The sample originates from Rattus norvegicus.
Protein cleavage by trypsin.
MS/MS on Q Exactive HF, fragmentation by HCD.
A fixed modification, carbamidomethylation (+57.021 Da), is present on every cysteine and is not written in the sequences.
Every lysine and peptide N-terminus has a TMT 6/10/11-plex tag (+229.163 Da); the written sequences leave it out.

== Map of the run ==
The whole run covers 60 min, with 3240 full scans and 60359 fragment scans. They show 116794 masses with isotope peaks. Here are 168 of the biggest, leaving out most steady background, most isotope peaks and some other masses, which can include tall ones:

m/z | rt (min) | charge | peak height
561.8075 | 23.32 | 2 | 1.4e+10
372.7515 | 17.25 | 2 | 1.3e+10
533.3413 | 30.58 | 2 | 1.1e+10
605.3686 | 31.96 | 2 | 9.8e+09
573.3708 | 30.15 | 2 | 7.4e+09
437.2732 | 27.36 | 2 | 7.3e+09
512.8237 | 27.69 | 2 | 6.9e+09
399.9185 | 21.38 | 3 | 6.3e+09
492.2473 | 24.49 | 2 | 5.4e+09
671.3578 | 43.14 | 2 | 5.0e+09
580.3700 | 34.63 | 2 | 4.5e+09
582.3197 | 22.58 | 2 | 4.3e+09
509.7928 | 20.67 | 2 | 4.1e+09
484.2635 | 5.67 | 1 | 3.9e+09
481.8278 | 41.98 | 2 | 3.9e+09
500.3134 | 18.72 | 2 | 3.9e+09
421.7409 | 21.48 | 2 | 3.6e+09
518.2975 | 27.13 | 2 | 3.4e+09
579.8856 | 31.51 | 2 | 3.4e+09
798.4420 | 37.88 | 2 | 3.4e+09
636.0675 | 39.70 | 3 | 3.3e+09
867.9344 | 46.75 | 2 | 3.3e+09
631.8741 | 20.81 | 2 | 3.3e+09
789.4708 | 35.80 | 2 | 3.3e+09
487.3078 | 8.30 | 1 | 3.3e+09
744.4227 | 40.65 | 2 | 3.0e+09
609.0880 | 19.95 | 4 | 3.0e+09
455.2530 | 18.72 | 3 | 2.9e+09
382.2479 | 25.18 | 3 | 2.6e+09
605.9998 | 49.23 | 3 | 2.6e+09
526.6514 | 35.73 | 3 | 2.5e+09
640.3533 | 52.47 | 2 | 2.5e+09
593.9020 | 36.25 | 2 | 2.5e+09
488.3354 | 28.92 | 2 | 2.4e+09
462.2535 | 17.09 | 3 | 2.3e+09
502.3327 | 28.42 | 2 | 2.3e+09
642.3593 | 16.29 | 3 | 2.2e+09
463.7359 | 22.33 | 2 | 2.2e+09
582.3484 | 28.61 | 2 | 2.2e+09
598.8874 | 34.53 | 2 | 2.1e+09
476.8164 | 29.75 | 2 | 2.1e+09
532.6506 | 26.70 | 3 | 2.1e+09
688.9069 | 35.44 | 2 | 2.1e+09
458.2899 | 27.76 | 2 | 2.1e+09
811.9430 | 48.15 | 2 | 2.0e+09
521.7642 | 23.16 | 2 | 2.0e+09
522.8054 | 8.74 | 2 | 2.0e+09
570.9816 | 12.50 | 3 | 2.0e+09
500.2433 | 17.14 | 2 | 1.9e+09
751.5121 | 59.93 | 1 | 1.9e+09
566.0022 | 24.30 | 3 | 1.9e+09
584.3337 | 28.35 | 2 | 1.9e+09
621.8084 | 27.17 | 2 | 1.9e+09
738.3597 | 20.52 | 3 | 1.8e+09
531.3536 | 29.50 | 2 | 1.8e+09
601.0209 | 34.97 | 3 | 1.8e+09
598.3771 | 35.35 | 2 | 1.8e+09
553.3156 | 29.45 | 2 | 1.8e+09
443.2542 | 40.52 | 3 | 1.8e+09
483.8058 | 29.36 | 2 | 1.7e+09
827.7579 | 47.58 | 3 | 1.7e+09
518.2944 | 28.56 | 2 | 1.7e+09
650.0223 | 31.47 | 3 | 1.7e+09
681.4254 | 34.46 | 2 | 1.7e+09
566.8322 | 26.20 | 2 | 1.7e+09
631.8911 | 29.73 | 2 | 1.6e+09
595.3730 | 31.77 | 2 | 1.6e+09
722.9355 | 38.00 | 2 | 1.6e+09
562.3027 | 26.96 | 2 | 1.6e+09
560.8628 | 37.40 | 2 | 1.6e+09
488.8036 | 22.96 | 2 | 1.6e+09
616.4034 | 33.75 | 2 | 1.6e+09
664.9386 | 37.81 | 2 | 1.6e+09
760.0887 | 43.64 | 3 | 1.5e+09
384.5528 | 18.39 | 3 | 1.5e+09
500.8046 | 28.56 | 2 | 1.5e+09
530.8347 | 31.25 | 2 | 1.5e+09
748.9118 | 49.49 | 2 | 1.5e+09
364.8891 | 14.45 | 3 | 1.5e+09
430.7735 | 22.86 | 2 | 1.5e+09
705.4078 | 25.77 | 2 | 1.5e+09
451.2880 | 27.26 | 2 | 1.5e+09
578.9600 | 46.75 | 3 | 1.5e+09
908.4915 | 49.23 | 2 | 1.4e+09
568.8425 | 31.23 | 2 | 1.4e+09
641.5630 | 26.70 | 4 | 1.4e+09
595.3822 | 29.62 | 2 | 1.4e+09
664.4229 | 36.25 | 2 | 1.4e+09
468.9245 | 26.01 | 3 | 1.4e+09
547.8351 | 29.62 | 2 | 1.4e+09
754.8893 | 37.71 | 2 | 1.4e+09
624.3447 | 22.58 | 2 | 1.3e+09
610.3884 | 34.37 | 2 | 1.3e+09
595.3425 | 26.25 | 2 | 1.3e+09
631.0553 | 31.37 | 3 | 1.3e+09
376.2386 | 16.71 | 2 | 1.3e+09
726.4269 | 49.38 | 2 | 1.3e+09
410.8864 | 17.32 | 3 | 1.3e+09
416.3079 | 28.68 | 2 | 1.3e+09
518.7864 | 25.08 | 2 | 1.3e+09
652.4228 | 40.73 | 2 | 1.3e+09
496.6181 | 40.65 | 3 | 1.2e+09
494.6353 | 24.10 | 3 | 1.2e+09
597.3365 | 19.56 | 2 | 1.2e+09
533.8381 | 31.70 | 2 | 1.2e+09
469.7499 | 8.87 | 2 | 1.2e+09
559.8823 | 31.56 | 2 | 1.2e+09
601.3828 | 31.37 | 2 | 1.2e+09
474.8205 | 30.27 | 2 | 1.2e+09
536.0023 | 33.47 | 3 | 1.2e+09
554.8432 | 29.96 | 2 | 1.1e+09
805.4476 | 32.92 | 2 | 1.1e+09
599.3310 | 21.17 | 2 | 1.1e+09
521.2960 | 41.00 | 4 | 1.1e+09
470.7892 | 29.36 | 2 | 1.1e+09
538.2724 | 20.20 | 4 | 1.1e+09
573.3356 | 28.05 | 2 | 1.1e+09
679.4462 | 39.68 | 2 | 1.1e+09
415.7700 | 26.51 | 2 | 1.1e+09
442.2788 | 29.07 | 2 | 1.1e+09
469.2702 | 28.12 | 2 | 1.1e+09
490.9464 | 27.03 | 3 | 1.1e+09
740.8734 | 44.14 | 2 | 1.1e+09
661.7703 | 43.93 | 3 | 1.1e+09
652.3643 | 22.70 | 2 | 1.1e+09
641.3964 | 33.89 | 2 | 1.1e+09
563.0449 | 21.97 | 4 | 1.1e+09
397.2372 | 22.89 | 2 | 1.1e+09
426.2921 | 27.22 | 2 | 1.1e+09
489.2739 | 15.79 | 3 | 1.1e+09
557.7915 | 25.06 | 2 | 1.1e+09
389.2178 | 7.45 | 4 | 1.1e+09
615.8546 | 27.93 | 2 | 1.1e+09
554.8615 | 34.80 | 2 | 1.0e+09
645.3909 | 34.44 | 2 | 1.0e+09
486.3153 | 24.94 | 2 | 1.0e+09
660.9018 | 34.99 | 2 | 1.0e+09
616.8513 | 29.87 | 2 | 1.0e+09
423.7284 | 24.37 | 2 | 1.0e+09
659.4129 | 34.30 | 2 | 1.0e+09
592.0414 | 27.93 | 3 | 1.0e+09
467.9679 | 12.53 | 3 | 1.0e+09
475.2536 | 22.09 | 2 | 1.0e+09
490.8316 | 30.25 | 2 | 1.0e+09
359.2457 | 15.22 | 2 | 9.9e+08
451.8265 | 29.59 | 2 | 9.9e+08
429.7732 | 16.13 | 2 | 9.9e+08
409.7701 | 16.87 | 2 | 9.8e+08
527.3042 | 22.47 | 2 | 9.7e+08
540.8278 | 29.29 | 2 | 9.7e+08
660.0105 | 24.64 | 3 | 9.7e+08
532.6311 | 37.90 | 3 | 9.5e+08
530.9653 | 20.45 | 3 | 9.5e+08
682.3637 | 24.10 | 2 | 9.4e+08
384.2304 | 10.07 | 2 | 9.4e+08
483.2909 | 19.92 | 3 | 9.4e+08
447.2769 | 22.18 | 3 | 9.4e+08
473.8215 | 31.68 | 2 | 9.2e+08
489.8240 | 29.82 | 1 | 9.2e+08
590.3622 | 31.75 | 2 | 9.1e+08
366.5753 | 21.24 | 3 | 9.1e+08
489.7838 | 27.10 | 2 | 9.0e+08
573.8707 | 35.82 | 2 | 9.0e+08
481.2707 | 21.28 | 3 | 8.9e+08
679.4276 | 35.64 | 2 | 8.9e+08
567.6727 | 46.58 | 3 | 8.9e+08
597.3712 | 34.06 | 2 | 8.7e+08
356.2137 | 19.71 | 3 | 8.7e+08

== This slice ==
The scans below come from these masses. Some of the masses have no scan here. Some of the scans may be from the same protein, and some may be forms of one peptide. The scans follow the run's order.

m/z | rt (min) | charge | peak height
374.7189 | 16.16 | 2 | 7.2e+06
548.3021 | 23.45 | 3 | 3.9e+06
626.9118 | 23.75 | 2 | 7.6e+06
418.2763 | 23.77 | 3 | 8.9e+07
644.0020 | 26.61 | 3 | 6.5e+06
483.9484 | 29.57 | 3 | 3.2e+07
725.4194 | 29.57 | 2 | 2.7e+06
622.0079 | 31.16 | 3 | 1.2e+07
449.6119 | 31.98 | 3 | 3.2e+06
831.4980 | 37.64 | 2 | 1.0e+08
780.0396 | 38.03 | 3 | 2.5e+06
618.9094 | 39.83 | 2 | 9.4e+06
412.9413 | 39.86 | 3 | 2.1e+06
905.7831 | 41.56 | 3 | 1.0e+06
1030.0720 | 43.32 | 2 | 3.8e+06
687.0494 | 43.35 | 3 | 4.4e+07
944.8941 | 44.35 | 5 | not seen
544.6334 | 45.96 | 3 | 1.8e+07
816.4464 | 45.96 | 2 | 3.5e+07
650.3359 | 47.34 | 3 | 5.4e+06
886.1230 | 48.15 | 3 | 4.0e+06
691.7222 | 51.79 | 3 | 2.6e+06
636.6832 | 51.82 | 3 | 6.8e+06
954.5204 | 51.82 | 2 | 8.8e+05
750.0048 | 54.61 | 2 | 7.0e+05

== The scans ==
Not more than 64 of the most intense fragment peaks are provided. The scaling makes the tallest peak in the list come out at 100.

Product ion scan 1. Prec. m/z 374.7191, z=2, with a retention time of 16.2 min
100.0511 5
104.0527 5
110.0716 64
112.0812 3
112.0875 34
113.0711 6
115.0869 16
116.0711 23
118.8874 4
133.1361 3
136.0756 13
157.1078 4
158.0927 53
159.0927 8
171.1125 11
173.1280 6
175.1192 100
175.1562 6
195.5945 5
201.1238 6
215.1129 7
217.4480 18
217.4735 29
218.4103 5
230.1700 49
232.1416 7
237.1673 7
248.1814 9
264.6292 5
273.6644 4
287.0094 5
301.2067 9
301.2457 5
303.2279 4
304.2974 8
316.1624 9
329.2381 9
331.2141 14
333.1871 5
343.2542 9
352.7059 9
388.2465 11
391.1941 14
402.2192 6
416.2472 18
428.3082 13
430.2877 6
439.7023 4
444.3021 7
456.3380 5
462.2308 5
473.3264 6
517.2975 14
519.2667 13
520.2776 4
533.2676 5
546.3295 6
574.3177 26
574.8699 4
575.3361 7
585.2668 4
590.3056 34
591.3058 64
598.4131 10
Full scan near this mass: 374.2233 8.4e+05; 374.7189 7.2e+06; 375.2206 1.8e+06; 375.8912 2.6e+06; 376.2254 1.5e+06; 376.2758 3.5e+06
Top hit: unassigned

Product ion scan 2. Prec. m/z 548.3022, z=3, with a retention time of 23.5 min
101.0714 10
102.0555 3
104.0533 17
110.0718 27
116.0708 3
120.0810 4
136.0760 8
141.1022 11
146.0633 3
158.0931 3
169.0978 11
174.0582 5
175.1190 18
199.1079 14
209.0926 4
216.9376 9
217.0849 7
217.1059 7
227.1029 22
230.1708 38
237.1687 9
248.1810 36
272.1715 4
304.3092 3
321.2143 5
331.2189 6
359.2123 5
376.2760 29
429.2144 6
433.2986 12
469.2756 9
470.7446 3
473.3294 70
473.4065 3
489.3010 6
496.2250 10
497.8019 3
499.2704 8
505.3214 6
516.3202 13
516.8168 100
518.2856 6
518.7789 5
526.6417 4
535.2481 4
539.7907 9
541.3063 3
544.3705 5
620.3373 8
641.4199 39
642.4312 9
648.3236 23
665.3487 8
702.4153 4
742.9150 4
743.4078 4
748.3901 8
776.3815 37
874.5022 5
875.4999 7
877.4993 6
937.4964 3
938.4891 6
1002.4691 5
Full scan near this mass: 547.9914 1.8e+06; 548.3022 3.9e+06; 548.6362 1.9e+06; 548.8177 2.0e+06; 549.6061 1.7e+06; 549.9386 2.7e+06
Top hit: EASMQPEPAPK, high
Protein: Inter-alpha-trypsin inhibitor heavy chain 5 (Itih5, M0RAR2)
Fragment annotation: 376.2760 = y1 | 473.3294 = y2 | 237.1687 = y2++ | 544.3705 = y3 | 641.4199 = y4 | 321.2143 = y4++ | 359.2123 = b1 | 648.3236 = b4 | 776.3815 = b5 | 1002.4691 = b7 | 499.2704 = b3-H2O | 331.2189 = a1 | 748.3901 = a5 | 101.0714 = immonium Q | 102.0555 = immonium E | 104.0533 = immonium M | 230.1708 = intact tag

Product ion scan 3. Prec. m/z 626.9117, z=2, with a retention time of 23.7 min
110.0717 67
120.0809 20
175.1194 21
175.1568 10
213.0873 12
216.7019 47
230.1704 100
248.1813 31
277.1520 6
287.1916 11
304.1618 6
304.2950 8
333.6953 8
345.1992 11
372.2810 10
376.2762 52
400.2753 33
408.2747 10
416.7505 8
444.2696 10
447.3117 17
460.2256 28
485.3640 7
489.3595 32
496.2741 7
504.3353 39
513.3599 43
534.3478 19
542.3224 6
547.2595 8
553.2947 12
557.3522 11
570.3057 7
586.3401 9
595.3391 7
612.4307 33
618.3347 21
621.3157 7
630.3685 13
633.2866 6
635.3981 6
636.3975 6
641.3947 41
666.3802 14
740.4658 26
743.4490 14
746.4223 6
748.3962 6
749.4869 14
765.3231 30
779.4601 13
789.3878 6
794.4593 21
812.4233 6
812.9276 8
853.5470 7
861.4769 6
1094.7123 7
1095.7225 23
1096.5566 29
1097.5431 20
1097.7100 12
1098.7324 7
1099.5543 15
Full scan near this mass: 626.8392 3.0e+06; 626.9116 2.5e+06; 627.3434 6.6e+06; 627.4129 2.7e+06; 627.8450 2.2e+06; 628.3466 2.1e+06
Top hit: GLIVHGAK, high
Protein: Ethylmalonyl-CoA decarboxylase (Echdc1, Q6AYG5)
Fragment annotation: 376.2762 = y1 | 447.3117 = y2 | 504.3353 = y3 | 641.3947 = y4 | 740.4658 = y5 | 853.5470 = y6 | 287.1916 = b1 | 400.2753 = b2 | 513.3599 = b3 | 612.4307 = b4 | 749.4869 = b5 | 372.2810 = a2 | 485.3640 = a3 | 110.0717 = immonium H | 230.1704 = intact tag

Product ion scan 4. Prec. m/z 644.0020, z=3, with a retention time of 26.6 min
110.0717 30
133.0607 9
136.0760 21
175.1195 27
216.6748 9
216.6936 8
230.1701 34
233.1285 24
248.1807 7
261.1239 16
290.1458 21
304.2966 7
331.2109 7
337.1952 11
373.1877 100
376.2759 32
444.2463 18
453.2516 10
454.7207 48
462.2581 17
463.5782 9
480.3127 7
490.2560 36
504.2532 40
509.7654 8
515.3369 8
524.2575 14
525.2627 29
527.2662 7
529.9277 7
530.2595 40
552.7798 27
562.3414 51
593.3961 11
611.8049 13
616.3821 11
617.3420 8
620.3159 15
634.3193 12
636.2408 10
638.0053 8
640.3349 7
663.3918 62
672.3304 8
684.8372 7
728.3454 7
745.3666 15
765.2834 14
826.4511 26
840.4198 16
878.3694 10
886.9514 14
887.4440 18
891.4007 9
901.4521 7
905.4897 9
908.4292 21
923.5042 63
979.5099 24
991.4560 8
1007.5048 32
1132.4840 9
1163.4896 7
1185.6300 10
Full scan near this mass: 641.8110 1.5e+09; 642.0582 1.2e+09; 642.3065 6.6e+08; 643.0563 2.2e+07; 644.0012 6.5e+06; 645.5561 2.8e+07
Top hit: DREDYVPYTGEK, high
Protein: Tropomodulin 3 (Tmod3, F7F0R0)
Fragment annotation: 376.2759 = y1 | 562.3414 = y3 | 663.3918 = y4 | 826.4511 = y5 | 923.5042 = y6 | 462.2581 = y6++ | 1185.6300 = y8 | 745.3666 = b4 | 373.1877 = b4++ | 908.4292 = b5 | 454.7207 = b5++ | 1007.5048 = b6 | 504.2532 = b6++ | 552.7798 = b7++ | 634.3193 = b8++ | 684.8372 = b9++ | 905.4897 = y6-H2O | 453.2516 = y6-H2O++ | 728.3454 = b4-NH3 | 891.4007 = b5-NH3 | 979.5099 = a6 | 638.0053 = parent-H2O+++ | 233.1285 = internal-PY-CO | 261.1239 = internal-PY | 136.0760 = immonium Y | 230.1701 = intact tag

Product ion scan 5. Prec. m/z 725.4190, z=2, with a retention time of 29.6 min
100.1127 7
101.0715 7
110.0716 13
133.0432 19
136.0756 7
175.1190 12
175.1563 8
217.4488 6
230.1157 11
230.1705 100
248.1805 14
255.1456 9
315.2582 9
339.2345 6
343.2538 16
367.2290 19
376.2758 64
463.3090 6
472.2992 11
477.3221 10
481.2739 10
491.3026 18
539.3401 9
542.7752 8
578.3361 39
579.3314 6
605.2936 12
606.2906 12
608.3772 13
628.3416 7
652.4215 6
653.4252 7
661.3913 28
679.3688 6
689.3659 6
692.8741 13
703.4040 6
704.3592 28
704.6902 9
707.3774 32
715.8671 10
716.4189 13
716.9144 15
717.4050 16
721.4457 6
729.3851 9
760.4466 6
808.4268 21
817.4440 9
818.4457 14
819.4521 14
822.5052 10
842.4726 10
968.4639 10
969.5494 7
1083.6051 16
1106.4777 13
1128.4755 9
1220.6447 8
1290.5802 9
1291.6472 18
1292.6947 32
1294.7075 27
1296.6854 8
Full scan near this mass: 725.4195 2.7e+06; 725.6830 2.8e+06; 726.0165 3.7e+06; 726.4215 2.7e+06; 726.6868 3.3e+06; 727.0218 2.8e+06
Top hit: HNFTIMTK, high
Protein: Calcium binding protein 39 (Cab39, A0A0G2JZH0)
Fragment annotation: 376.2758 = y1 | 477.3221 = y2 | 721.4457 = y4 | 822.5052 = y5 | 969.5494 = y6 | 1083.6051 = y7 | 367.2290 = b1 | 481.2739 = b2 | 628.3416 = b3 | 729.3851 = b4 | 842.4726 = b5 | 339.2345 = a1 | 716.4189 = parent-H2O++ | 716.9144 = parent-NH3++ | 110.0716 = immonium H | 230.1705 = intact tag

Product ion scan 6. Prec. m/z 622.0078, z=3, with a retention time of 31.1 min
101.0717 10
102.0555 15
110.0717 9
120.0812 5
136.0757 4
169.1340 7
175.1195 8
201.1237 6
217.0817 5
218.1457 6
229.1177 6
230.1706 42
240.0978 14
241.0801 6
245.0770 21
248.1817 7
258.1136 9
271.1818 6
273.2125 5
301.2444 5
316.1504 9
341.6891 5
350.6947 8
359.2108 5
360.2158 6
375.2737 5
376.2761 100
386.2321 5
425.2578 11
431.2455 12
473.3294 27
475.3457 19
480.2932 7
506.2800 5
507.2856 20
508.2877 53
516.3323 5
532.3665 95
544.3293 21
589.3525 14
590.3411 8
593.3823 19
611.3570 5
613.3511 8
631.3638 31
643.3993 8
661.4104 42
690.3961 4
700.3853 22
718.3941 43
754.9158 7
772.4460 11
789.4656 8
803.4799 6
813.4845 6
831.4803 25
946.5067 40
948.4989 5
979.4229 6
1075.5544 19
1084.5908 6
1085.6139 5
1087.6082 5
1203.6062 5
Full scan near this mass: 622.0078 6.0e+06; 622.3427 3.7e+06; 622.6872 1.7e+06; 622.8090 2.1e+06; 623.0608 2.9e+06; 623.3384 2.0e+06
Top hit: SNLSSLDEQEGVK, high
Protein: gamma-glutamylcyclotransferase (Ggct, D3ZPV8)
Fragment annotation: 376.2761 = y1 | 475.3457 = y2 | 532.3665 = y3 | 661.4104 = y4 | 789.4656 = y5 | 431.2455 = b2 | 544.3293 = b3 | 631.3638 = b4 | 718.3941 = b5 | 831.4803 = b6 | 946.5067 = b7 | 1075.5544 = b8 | 1203.6062 = b9 | 643.3993 = y4-H2O | 772.4460 = y5-NH3 | 386.2321 = y5-H2O++ | 613.3511 = b4-H2O | 700.3853 = b5-H2O | 516.3323 = a3 | 690.3961 = a5 | 803.4799 = a6 | 201.1237 = internal-LS | 217.0817 = internal-DE-CO | 229.1177 = internal-LD | 245.0770 = internal-DE | 316.1504 = internal-SLD | 101.0717 = immonium Q | 102.0555 = immonium E | 230.1706 = intact tag

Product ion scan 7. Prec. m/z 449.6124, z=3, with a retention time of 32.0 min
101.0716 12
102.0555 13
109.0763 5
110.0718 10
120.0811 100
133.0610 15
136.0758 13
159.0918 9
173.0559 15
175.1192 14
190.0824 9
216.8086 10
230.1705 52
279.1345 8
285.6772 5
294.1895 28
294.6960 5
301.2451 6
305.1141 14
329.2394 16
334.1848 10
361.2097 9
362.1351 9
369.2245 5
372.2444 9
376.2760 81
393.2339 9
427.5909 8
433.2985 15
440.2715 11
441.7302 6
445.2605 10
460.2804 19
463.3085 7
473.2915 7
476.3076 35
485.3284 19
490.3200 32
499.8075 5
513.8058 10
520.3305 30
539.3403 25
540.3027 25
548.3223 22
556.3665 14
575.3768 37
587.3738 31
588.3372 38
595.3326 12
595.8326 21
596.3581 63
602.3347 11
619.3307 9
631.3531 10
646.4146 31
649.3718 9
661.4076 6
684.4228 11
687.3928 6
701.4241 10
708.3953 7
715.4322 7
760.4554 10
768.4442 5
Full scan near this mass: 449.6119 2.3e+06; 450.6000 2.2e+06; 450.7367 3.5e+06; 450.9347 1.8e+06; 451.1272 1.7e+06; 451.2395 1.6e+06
Top hit: VFVANPNK, high
Protein: Calcium binding protein 39 (Cab39, A0A0G2JZH0)
Fragment annotation: 376.2760 = y1 | 490.3200 = y2 | 587.3738 = y3 | 294.1895 = y3++ | 329.2394 = b1 | 476.3076 = b2 | 575.3768 = b3 | 646.4146 = b4 | 760.4554 = b5 | 473.2915 = y2-NH3 | 285.6772 = y3-NH3++ | 301.2451 = a1 | 120.0811 = immonium F | 230.1705 = intact tag
Probably co-isolated: MVQLEGSK/3 at m/z 450.60, with 460.2804 = b2 | 463.3085 = y2 | 520.3305 = y3 | 588.3372 = b3 | 649.3718 = y4 | 701.4241 = b4

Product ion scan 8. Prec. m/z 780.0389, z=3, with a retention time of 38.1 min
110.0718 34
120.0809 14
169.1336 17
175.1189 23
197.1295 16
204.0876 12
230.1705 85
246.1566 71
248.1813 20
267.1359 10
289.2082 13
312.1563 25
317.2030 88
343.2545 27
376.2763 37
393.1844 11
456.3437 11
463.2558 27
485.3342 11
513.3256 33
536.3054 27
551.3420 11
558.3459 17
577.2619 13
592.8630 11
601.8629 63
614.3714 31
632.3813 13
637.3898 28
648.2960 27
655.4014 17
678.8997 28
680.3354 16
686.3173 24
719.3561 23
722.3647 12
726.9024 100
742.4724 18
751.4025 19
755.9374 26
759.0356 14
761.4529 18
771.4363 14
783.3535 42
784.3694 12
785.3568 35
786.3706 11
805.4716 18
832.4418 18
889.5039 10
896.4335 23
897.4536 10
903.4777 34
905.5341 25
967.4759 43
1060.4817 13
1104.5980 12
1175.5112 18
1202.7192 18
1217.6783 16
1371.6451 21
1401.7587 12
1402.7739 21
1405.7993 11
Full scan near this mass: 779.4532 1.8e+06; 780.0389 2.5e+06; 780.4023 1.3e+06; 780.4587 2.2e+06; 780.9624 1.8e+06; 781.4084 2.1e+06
Top hit: M(ox)YGADLAPVDFQHASEDAR, high
Protein: Leukocyte elastase inhibitor A (Serpinb1a, Q4G075)
Fragment annotation: 175.1189 = y1 | 246.1566 = y2 | 577.2619 = y5 | 648.2960 = y6 | 785.3568 = y7 | 393.1844 = y7++ | 1060.4817 = y9 | 1175.5112 = y10 | 1371.6451 = y12 | 686.3173 = y12++ | 783.3535 = b5 | 896.4335 = b6 | 967.4759 = b7 | 719.3561 = b5-CH4SO | 832.4418 = b6-CH4SO | 903.4777 = b7-CH4SO | 312.1563 = internal-PVD | 110.0718 = immonium H | 120.0809 = immonium F | 230.1705 = intact tag

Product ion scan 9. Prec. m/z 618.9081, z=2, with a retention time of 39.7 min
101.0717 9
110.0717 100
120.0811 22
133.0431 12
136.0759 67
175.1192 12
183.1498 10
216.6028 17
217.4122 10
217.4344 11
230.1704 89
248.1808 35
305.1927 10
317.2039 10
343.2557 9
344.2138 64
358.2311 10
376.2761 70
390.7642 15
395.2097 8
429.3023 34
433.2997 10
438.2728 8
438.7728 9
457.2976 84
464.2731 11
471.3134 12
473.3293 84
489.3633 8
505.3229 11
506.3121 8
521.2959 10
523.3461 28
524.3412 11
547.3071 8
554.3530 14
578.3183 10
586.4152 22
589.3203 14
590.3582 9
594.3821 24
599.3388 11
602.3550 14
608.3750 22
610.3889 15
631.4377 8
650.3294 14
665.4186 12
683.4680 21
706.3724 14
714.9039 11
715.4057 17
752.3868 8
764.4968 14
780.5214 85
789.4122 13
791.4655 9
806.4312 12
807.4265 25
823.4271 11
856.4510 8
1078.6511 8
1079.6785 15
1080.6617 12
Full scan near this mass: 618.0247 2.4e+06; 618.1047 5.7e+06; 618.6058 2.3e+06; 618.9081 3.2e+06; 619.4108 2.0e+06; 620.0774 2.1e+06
Top hit: NLPPLPK, high
Protein: Inter-alpha-trypsin inhibitor heavy chain 5 (Itih5, M0RAR2)
Fragment annotation: 376.2761 = y1 | 473.3293 = y2 | 586.4152 = y3 | 683.4680 = y4 | 780.5214 = y5 | 390.7642 = y5++ | 344.2138 = b1 | 457.2976 = b2 | 554.3530 = b3 | 764.4968 = b5 | 429.3023 = a2 | 610.3889 = parent-NH3++ | 230.1704 = intact tag

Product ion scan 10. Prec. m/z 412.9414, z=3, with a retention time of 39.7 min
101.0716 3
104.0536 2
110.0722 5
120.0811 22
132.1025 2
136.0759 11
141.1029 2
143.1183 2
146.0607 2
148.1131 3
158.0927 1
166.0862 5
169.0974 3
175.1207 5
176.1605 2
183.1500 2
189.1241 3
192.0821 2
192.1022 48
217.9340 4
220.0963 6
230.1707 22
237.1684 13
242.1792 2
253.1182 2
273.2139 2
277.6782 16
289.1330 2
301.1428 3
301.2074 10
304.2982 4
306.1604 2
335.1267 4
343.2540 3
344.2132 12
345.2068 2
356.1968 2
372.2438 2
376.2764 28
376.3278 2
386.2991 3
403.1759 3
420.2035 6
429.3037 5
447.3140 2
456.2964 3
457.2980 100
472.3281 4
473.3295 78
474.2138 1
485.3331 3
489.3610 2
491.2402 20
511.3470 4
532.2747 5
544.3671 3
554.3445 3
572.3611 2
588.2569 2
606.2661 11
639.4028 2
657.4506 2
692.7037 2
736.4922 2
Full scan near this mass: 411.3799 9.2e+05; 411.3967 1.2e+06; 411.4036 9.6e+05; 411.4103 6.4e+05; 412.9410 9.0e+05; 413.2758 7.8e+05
The same neutral mass as scan 9, at another charge and at about the same time. Recurring here: that scan's b1, b2, y1 and y2.
Top hit: NLPPLPK, fairly high
Protein: Inter-alpha-trypsin inhibitor heavy chain 5 (Itih5, M0RAR2)
Fragment annotation: 376.2764 = y1 | 473.3295 = y2 | 237.1684 = y2++ | 344.2132 = b1 | 457.2980 = b2 | 429.3037 = a2 | 230.1707 = intact tag

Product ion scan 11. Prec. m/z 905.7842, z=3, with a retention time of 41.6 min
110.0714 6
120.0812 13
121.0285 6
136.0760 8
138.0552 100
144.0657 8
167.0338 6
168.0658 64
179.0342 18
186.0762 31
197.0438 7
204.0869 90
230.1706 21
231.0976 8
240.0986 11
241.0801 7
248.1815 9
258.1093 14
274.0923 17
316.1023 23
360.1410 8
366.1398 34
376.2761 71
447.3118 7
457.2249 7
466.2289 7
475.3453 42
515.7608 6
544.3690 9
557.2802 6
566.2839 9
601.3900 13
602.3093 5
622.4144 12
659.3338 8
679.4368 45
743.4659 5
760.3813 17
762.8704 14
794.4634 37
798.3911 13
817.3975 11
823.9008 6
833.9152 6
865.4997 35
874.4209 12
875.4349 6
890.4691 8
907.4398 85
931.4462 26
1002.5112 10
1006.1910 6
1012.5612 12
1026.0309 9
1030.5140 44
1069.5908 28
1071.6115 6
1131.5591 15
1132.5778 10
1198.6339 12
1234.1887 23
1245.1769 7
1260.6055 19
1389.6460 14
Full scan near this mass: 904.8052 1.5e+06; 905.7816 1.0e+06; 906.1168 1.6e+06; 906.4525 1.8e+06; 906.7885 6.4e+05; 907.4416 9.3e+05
Top hit: GGGSGGGTGGGVTEEQEGFADGFVK, high
Protein: Transcription factor JunB (Junb, P24898)
Fragment annotation: 376.2761 = y1 | 475.3453 = y2 | 622.4144 = y3 | 679.4368 = y4 | 794.4634 = y5 | 865.4997 = y6 | 1012.5612 = y7 | 1069.5908 = y8 | 1198.6339 = y9 | 602.3093 = b6 | 659.3338 = b7 | 760.3813 = b8 | 817.3975 = b9 | 874.4209 = b10 | 931.4462 = b11 | 1030.5140 = b12 | 1131.5591 = b13 | 1260.6055 = b14 | 1389.6460 = b15 | 360.1410 = internal-TEE | 120.0812 = immonium F | 230.1706 = intact tag

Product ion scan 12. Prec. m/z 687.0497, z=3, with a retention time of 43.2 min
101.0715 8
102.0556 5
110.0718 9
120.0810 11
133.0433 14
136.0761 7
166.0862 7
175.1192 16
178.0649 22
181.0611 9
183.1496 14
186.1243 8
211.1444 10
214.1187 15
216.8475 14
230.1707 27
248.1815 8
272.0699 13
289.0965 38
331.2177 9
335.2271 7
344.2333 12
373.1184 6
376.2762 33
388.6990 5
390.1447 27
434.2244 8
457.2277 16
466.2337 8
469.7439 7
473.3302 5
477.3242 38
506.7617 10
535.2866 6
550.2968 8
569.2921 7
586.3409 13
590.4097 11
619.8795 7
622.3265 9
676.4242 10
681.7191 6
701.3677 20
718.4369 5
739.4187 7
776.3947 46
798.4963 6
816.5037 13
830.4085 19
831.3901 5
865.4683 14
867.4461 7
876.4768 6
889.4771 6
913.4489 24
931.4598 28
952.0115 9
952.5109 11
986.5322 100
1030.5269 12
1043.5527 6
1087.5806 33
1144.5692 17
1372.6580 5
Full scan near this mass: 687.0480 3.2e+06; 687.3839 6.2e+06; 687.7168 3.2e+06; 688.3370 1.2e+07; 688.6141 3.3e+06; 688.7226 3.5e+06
Top hit: DQLDETVNVEPLTK, high
Protein: Dynactin subunit 1 (Dctn1, P28023)
Fragment annotation: 376.2762 = y1 | 477.3242 = y2 | 590.4097 = y3 | 344.2333 = y4++ | 816.5037 = y5 | 586.3409 = b3 | 701.3677 = b4 | 830.4085 = b5 | 931.4598 = b6 | 1030.5269 = b7 | 1144.5692 = b8 | 335.2271 = y4-H2O++ | 798.4963 = y5-H2O | 913.4489 = b6-H2O | 101.0715 = immonium Q | 102.0556 = immonium E | 230.1707 = intact tag

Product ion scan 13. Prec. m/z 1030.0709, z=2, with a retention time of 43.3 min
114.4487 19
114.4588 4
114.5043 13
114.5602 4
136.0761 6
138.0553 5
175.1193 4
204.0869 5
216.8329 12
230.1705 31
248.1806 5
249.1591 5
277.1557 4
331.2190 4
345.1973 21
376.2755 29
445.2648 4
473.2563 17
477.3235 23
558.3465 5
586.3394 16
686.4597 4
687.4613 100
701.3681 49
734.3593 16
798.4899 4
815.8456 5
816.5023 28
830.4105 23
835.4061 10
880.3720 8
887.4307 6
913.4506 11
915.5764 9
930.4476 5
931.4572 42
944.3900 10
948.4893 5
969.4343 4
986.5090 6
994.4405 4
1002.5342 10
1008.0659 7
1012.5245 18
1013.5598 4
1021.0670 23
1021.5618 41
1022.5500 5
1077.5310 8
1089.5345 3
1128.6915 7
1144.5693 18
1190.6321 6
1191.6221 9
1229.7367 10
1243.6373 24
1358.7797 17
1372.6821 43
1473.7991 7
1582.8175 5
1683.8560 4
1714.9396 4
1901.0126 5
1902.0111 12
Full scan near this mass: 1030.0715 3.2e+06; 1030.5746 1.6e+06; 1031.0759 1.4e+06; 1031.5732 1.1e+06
The same neutral mass as scan 12, in a different charge state and at about the same time. The peaks in common include that scan's b3, b4, b5, b6, b8, y1, y2 and y5.
Top hit: DQLDETVNVEPLTK, high
Protein: Dynactin subunit 1 (Dctn1, P28023)
Fragment annotation: 376.2755 = y1 | 477.3235 = y2 | 687.4613 = y4 | 816.5023 = y5 | 915.5764 = y6 | 1128.6915 = y8 | 1229.7367 = y9 | 1358.7797 = y10 | 1473.7991 = y11 | 1714.9396 = y13 | 345.1973 = b1 | 473.2563 = b2 | 586.3394 = b3 | 701.3681 = b4 | 830.4105 = b5 | 931.4572 = b6 | 1144.5693 = b8 | 1243.6373 = b9 | 1372.6821 = b10 | 1582.8175 = b12 | 1683.8560 = b13 | 798.4899 = y5-H2O | 913.4506 = b6-H2O | 1012.5245 = b7-H2O | 445.2648 = a2 | 558.3465 = a3 | 1021.0670 = parent-H2O++ | 1021.5618 = parent-NH3++ | 230.1705 = intact tag

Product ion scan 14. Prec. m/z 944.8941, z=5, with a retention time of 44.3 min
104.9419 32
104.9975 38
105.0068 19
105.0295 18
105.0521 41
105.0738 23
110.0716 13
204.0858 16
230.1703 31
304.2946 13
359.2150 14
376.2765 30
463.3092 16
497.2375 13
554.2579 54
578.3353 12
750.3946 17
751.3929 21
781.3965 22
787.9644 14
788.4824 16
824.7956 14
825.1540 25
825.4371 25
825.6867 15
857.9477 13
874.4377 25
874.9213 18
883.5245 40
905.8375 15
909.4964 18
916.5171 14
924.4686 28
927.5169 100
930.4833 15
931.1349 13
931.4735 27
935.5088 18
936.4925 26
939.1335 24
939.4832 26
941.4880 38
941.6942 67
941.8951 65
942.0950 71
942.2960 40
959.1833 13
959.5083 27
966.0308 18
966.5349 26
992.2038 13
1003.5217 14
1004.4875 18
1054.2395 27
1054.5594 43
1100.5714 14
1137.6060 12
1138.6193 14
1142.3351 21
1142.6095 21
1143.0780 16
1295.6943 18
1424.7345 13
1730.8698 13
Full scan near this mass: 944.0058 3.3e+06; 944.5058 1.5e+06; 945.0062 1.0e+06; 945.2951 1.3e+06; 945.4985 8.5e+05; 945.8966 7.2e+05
Top hit: no confident match

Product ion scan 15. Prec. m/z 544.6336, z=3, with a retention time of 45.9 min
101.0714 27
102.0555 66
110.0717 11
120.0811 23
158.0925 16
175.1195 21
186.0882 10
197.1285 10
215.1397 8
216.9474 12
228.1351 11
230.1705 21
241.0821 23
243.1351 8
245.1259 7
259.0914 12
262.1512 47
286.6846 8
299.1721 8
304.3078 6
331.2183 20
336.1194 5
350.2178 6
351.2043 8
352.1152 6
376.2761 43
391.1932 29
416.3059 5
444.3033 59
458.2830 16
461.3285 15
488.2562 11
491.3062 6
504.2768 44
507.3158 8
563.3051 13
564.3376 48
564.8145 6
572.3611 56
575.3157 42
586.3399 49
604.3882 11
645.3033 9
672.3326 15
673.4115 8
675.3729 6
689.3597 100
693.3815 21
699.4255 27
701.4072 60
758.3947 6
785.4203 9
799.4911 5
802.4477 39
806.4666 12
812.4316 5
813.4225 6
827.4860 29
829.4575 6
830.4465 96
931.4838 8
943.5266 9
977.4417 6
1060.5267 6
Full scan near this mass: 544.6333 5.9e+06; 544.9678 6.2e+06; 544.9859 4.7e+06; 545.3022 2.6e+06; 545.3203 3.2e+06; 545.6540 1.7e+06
Top hit: TLQEEINALESR, high
Protein: Prefoldin subunit 4 (Pfdn4, M0R5N4)
Fragment annotation: 175.1195 = y1 | 262.1512 = y2 | 391.1932 = y3 | 504.2768 = y4 | 575.3157 = y5 | 689.3597 = y6 | 802.4477 = y7 | 931.4838 = y8 | 1060.5267 = y9 | 331.2183 = b1 | 444.3033 = b2 | 572.3611 = b3 | 701.4072 = b4 | 830.4465 = b5 | 943.5266 = b6 | 158.0925 = y1-NH3 | 245.1259 = y2-NH3 | 672.3326 = y6-NH3 | 785.4203 = y7-NH3 | 812.4316 = b5-H2O | 813.4225 = b5-NH3 | 416.3059 = a2 | 673.4115 = a4 | 186.0882 = internal-NA | 215.1397 = internal-EI-CO | 228.1351 = internal-IN | 241.0821 = internal-EE-H2O | 243.1351 = internal-EI | 259.0914 = internal-EE | 299.1721 = internal-INA | 101.0714 = immonium Q | 102.0555 = immonium E | 230.1705 = intact tag

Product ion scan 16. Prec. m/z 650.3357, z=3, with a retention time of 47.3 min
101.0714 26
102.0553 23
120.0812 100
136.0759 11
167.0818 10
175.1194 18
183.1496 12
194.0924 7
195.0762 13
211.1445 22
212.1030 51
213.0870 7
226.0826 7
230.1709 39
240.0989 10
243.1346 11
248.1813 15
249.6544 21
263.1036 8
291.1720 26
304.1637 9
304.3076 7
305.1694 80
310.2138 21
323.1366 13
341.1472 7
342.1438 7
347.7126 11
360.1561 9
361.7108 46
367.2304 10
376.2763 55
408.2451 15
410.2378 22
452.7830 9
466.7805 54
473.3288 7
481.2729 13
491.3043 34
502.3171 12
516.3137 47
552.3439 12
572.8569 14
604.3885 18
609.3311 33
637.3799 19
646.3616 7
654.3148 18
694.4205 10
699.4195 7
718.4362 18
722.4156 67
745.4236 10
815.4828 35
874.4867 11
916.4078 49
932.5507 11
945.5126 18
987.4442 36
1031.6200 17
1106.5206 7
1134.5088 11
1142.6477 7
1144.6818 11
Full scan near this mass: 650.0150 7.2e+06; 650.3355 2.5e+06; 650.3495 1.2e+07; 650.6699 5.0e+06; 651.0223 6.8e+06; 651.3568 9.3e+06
Top hit: TYCFDAFPNIDK, high
Protein: Alpha/beta hydrolase domain-containing protein 17B (Abhd17b, Q6AY17)
Fragment annotation: 376.2763 = y1 | 491.3043 = y2 | 604.3885 = y3 | 718.4362 = y4 | 815.4828 = y5 | 408.2451 = y5++ | 654.3148 = b3 | 916.4078 = b5 | 987.4442 = b6 | 1134.5088 = b7 | 1106.5206 = a7 | 120.0812 = immonium F | 136.0759 = immonium Y | 230.1709 = intact tag

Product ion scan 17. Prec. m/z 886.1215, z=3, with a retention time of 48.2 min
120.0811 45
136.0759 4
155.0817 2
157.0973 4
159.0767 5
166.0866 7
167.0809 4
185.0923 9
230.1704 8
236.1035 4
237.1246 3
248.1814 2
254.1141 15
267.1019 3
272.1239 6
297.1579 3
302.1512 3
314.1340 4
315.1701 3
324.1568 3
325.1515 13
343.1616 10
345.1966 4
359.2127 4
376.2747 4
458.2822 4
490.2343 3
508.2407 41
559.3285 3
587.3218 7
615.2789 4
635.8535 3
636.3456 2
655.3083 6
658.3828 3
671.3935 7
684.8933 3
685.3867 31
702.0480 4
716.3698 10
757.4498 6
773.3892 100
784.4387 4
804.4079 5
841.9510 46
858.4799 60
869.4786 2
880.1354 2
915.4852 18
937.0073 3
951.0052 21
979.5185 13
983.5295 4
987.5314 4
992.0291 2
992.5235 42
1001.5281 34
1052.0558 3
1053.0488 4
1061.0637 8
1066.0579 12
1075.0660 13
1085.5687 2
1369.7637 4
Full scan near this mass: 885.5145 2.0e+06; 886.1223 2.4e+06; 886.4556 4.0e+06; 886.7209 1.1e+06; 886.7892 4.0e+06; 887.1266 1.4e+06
Top hit: ETVTQRPGATVPTDFATFPSSAF, high
Protein: Dynactin subunit 1 (Dctn1, P28023)
Fragment annotation: 166.0866 = y1 | 237.1246 = y2 | 324.1568 = y3 | 508.2407 = y5 | 655.3083 = y6 | 359.2127 = b1 | 559.3285 = b3 | 635.8535 = b10++ | 1369.7637 = b11 | 685.3867 = b11++ | 784.4387 = b13++ | 841.9510 = b14++ | 915.4852 = b15++ | 951.0052 = b16++ | 1001.5281 = b17++ | 1075.0660 = b18++ | 490.2343 = y5-H2O | 992.5235 = b17-H2O++ | 1066.0579 = b18-H2O++ | 155.0817 = internal-PG | 157.0973 = internal-PS-CO | 159.0767 = internal-SA | 167.0809 = internal-PS-H2O | 185.0923 = internal-PS | 254.1141 = internal-PSS-H2O | 272.1239 = internal-PSS | 314.1340 = internal-PTD | 343.1616 = internal-PSSA | 120.0811 = immonium F | 230.1704 = intact tag

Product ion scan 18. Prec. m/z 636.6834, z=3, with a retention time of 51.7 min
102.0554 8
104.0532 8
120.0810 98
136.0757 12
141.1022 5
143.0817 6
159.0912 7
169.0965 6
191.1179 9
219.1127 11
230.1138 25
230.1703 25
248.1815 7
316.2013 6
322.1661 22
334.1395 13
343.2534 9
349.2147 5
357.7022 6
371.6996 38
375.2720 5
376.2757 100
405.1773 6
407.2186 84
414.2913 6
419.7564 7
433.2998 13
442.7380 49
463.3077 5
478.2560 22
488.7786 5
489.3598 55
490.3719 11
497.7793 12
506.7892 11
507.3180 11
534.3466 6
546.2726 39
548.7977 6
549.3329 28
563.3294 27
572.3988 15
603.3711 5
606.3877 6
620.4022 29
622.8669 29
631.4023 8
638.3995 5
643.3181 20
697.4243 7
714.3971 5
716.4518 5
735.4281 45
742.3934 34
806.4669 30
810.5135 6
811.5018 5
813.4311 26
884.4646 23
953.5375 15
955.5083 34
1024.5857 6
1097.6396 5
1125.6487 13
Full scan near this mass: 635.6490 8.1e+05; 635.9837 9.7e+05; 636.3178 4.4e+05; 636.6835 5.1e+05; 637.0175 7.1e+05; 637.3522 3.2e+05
Top hit: SNDPVAAAFADMLK, high
Protein: Tropomodulin 3 (Tmod3, F7F0R0)
Fragment annotation: 376.2757 = y1 | 489.3598 = y2 | 620.4022 = y3 | 735.4281 = y4 | 806.4669 = y5 | 953.5375 = y6 | 1024.5857 = y7 | 546.2726 = b3 | 643.3181 = b4 | 742.3934 = b5 | 813.4311 = b6 | 884.4646 = b7 | 955.5083 = b8 | 603.3711 = y3-NH3 | 714.3971 = a5 | 143.0817 = internal-AA | 191.1179 = internal-AF-CO | 219.1127 = internal-AF | 334.1395 = internal-FAD | 405.1773 = internal-AFAD | 104.0532 = immonium M | 120.0810 = immonium F | 230.1703 = intact tag

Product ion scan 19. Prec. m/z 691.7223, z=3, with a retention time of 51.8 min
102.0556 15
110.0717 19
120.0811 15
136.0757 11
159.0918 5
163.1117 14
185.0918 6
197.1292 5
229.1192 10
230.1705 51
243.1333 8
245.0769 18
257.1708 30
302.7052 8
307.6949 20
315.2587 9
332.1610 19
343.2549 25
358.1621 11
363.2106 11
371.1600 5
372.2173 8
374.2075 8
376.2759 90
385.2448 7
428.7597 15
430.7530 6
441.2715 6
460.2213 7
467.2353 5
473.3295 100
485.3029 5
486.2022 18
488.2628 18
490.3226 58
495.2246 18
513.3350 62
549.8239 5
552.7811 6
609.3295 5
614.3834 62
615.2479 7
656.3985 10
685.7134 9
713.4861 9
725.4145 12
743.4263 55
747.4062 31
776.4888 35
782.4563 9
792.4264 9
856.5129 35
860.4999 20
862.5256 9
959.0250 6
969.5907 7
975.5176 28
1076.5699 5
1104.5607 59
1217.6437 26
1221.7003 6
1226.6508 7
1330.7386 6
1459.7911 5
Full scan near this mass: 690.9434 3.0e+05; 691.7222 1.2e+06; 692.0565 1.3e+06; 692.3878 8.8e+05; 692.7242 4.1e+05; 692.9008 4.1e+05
Top hit: IFPCLDELLETHK, high
Protein: Rho guanine nucleotide exchange factor 28 (Arhgef28, P0C6P5)
Fragment annotation: 376.2759 = y1 | 513.3350 = y2 | 257.1708 = y2++ | 614.3834 = y3 | 307.6949 = y3++ | 743.4263 = y4 | 372.2173 = y4++ | 856.5129 = y5 | 428.7597 = y5++ | 969.5907 = y6 | 485.3029 = y6++ | 549.8239 = y7++ | 792.4264 = y11++ | 343.2549 = b1 | 490.3226 = b2 | 747.4062 = b4 | 860.4999 = b5 | 975.5176 = b6 | 1104.5607 = b7 | 1217.6437 = b8 | 1330.7386 = b9 | 725.4145 = y4-H2O | 363.2106 = y4-H2O++ | 315.2587 = a1 | 1076.5699 = a7 | 685.7134 = parent-H2O+++ | 229.1192 = internal-LD | 243.1333 = internal-EL | 245.0769 = internal-DE | 358.1621 = internal-LDE | 486.2022 = internal-PCLD | 615.2479 = internal-PCLDE | 102.0556 = immonium E | 110.0717 = immonium H | 120.0811 = immonium F | 230.1705 = intact tag

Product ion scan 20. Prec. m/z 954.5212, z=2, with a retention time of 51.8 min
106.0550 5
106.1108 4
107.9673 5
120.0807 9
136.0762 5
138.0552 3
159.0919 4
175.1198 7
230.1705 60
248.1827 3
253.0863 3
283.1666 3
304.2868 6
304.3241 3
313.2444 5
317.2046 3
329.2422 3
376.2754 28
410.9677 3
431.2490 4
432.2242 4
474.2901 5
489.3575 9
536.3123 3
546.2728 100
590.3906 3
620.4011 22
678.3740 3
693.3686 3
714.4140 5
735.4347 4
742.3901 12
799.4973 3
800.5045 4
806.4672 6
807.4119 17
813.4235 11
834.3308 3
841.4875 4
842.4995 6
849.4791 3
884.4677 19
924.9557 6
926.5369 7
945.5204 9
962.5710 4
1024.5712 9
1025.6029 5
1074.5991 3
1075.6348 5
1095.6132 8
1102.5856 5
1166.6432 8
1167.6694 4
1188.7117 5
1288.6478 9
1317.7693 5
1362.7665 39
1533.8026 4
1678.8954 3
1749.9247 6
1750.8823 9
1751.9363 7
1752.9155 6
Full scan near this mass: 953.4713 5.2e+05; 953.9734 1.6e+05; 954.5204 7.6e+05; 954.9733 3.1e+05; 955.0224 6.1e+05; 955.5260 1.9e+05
The same neutral mass as scan 18, in a different charge state and at about the same time. The peaks in common include that scan's b6, b7, y1, y2, y3, y4, y5 and y7.
Top hit: SNDPVAAAFADMLK, high
Protein: Tropomodulin 3 (Tmod3, F7F0R0)
Fragment annotation: 376.2754 = y1 | 489.3575 = y2 | 620.4011 = y3 | 735.4347 = y4 | 806.4672 = y5 | 1024.5712 = y7 | 1095.6132 = y8 | 1166.6432 = y9 | 1362.7665 = y11 | 317.2046 = b1 | 431.2490 = b2 | 546.2728 = b3 | 742.3901 = b5 | 813.4235 = b6 | 884.4677 = b7 | 1102.5856 = b9 | 1288.6478 = b11 | 945.5204 = parent-H2O++ | 120.0807 = immonium F | 230.1705 = intact tag

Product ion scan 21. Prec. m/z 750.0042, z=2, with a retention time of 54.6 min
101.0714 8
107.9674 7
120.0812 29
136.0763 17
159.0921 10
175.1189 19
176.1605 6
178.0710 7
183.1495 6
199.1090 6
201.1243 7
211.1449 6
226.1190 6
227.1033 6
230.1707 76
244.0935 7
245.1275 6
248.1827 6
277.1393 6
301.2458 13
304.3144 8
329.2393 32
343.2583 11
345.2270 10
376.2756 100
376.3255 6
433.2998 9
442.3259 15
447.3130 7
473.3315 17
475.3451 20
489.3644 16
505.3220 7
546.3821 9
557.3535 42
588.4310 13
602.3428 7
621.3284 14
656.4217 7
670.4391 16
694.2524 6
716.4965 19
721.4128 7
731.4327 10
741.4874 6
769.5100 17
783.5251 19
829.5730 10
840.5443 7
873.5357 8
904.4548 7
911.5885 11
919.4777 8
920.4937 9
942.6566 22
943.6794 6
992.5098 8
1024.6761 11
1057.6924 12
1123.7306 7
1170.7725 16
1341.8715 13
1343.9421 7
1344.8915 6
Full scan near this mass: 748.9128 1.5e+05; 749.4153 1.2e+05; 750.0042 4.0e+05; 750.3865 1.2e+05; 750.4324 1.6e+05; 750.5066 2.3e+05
Top hit: VIDLIQLVK, high
Protein: CDK5 regulatory subunit-associated protein 2 (Cdk5rap2, Q9JLH5)
Fragment annotation: 376.2756 = y1 | 475.3451 = y2 | 588.4310 = y3 | 716.4965 = y4 | 829.5730 = y5 | 942.6566 = y6 | 1057.6924 = y7 | 1170.7725 = y8 | 329.2393 = b1 | 442.3259 = b2 | 557.3535 = b3 | 670.4391 = b4 | 783.5251 = b5 | 911.5885 = b6 | 1024.6761 = b7 | 1123.7306 = b8 | 301.2458 = a1 | 741.4874 = parent-NH3++ | 101.0714 = immonium Q | 230.1707 = intact tag

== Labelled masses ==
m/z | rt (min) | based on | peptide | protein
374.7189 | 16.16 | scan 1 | unknown | -
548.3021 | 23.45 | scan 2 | EASMQPEPAPK | Itih5
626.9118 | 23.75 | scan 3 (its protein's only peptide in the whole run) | GLIVHGAK | Echdc1 (rests on one peptide)
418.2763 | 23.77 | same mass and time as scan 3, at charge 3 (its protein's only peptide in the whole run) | GLIVHGAK | Echdc1 (rests on one peptide)
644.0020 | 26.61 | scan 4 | DREDYVPYTGEK | Tmod3
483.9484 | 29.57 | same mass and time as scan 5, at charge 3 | HNFTIMTK | Cab39
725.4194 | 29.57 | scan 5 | HNFTIMTK | Cab39
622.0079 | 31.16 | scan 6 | SNLSSLDEQEGVK | Ggct
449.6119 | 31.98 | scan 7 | VFVANPNK | Cab39
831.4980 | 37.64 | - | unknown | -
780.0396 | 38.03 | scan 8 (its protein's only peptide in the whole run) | M(ox)YGADLAPVDFQHASEDAR | Serpinb1a (rests on one peptide)
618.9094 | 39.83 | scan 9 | NLPPLPK | Itih5
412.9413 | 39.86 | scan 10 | NLPPLPK | Itih5
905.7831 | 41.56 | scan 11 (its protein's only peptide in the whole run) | GGGSGGGTGGGVTEEQEGFADGFVK | Junb (rests on one peptide)
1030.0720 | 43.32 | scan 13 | DQLDETVNVEPLTK | Dctn1
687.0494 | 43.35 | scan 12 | DQLDETVNVEPLTK | Dctn1
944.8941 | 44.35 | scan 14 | unknown | -
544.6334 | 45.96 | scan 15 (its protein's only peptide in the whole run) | TLQEEINALESR | Pfdn4 (rests on one peptide)
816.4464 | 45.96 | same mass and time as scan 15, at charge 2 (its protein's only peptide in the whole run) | TLQEEINALESR | Pfdn4 (rests on one peptide)
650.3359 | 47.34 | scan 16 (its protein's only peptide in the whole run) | TYCFDAFPNIDK | Abhd17b (rests on one peptide)
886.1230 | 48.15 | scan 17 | ETVTQRPGATVPTDFATFPSSAF | Dctn1
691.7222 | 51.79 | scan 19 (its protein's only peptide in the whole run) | IFPCLDELLETHK | Arhgef28 (rests on one peptide)
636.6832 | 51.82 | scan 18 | SNDPVAAAFADMLK | Tmod3
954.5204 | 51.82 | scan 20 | SNDPVAAAFADMLK | Tmod3
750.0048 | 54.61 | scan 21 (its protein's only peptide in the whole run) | VIDLIQLVK | Cdk5rap2 (rests on one peptide)

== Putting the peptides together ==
- Scans 2, 9 and 10: 2 peptides of Inter-alpha-trypsin inhibitor heavy chain 5 (Itih5, M0RAR2). These scans cover residues 332-338 and 698-708 of its 997 residues.
- Scans 4, 18 and 20: 2 peptides of Tropomodulin 3 (Tmod3, F7F0R0). These scans cover residues 82-93 and 239-252 of its 359 residues.
- Scans 5 and 7: 2 peptides of Calcium binding protein 39 (Cab39, A0A0G2JZH0). These scans cover residues 342-349 and 381-388 of its 442 residues.
- Scans 12, 13 and 17: 2 peptides of Dynactin subunit 1 (Dctn1, P28023). These scans cover residues 708-721 and 1211-1233 of its 1280 residues.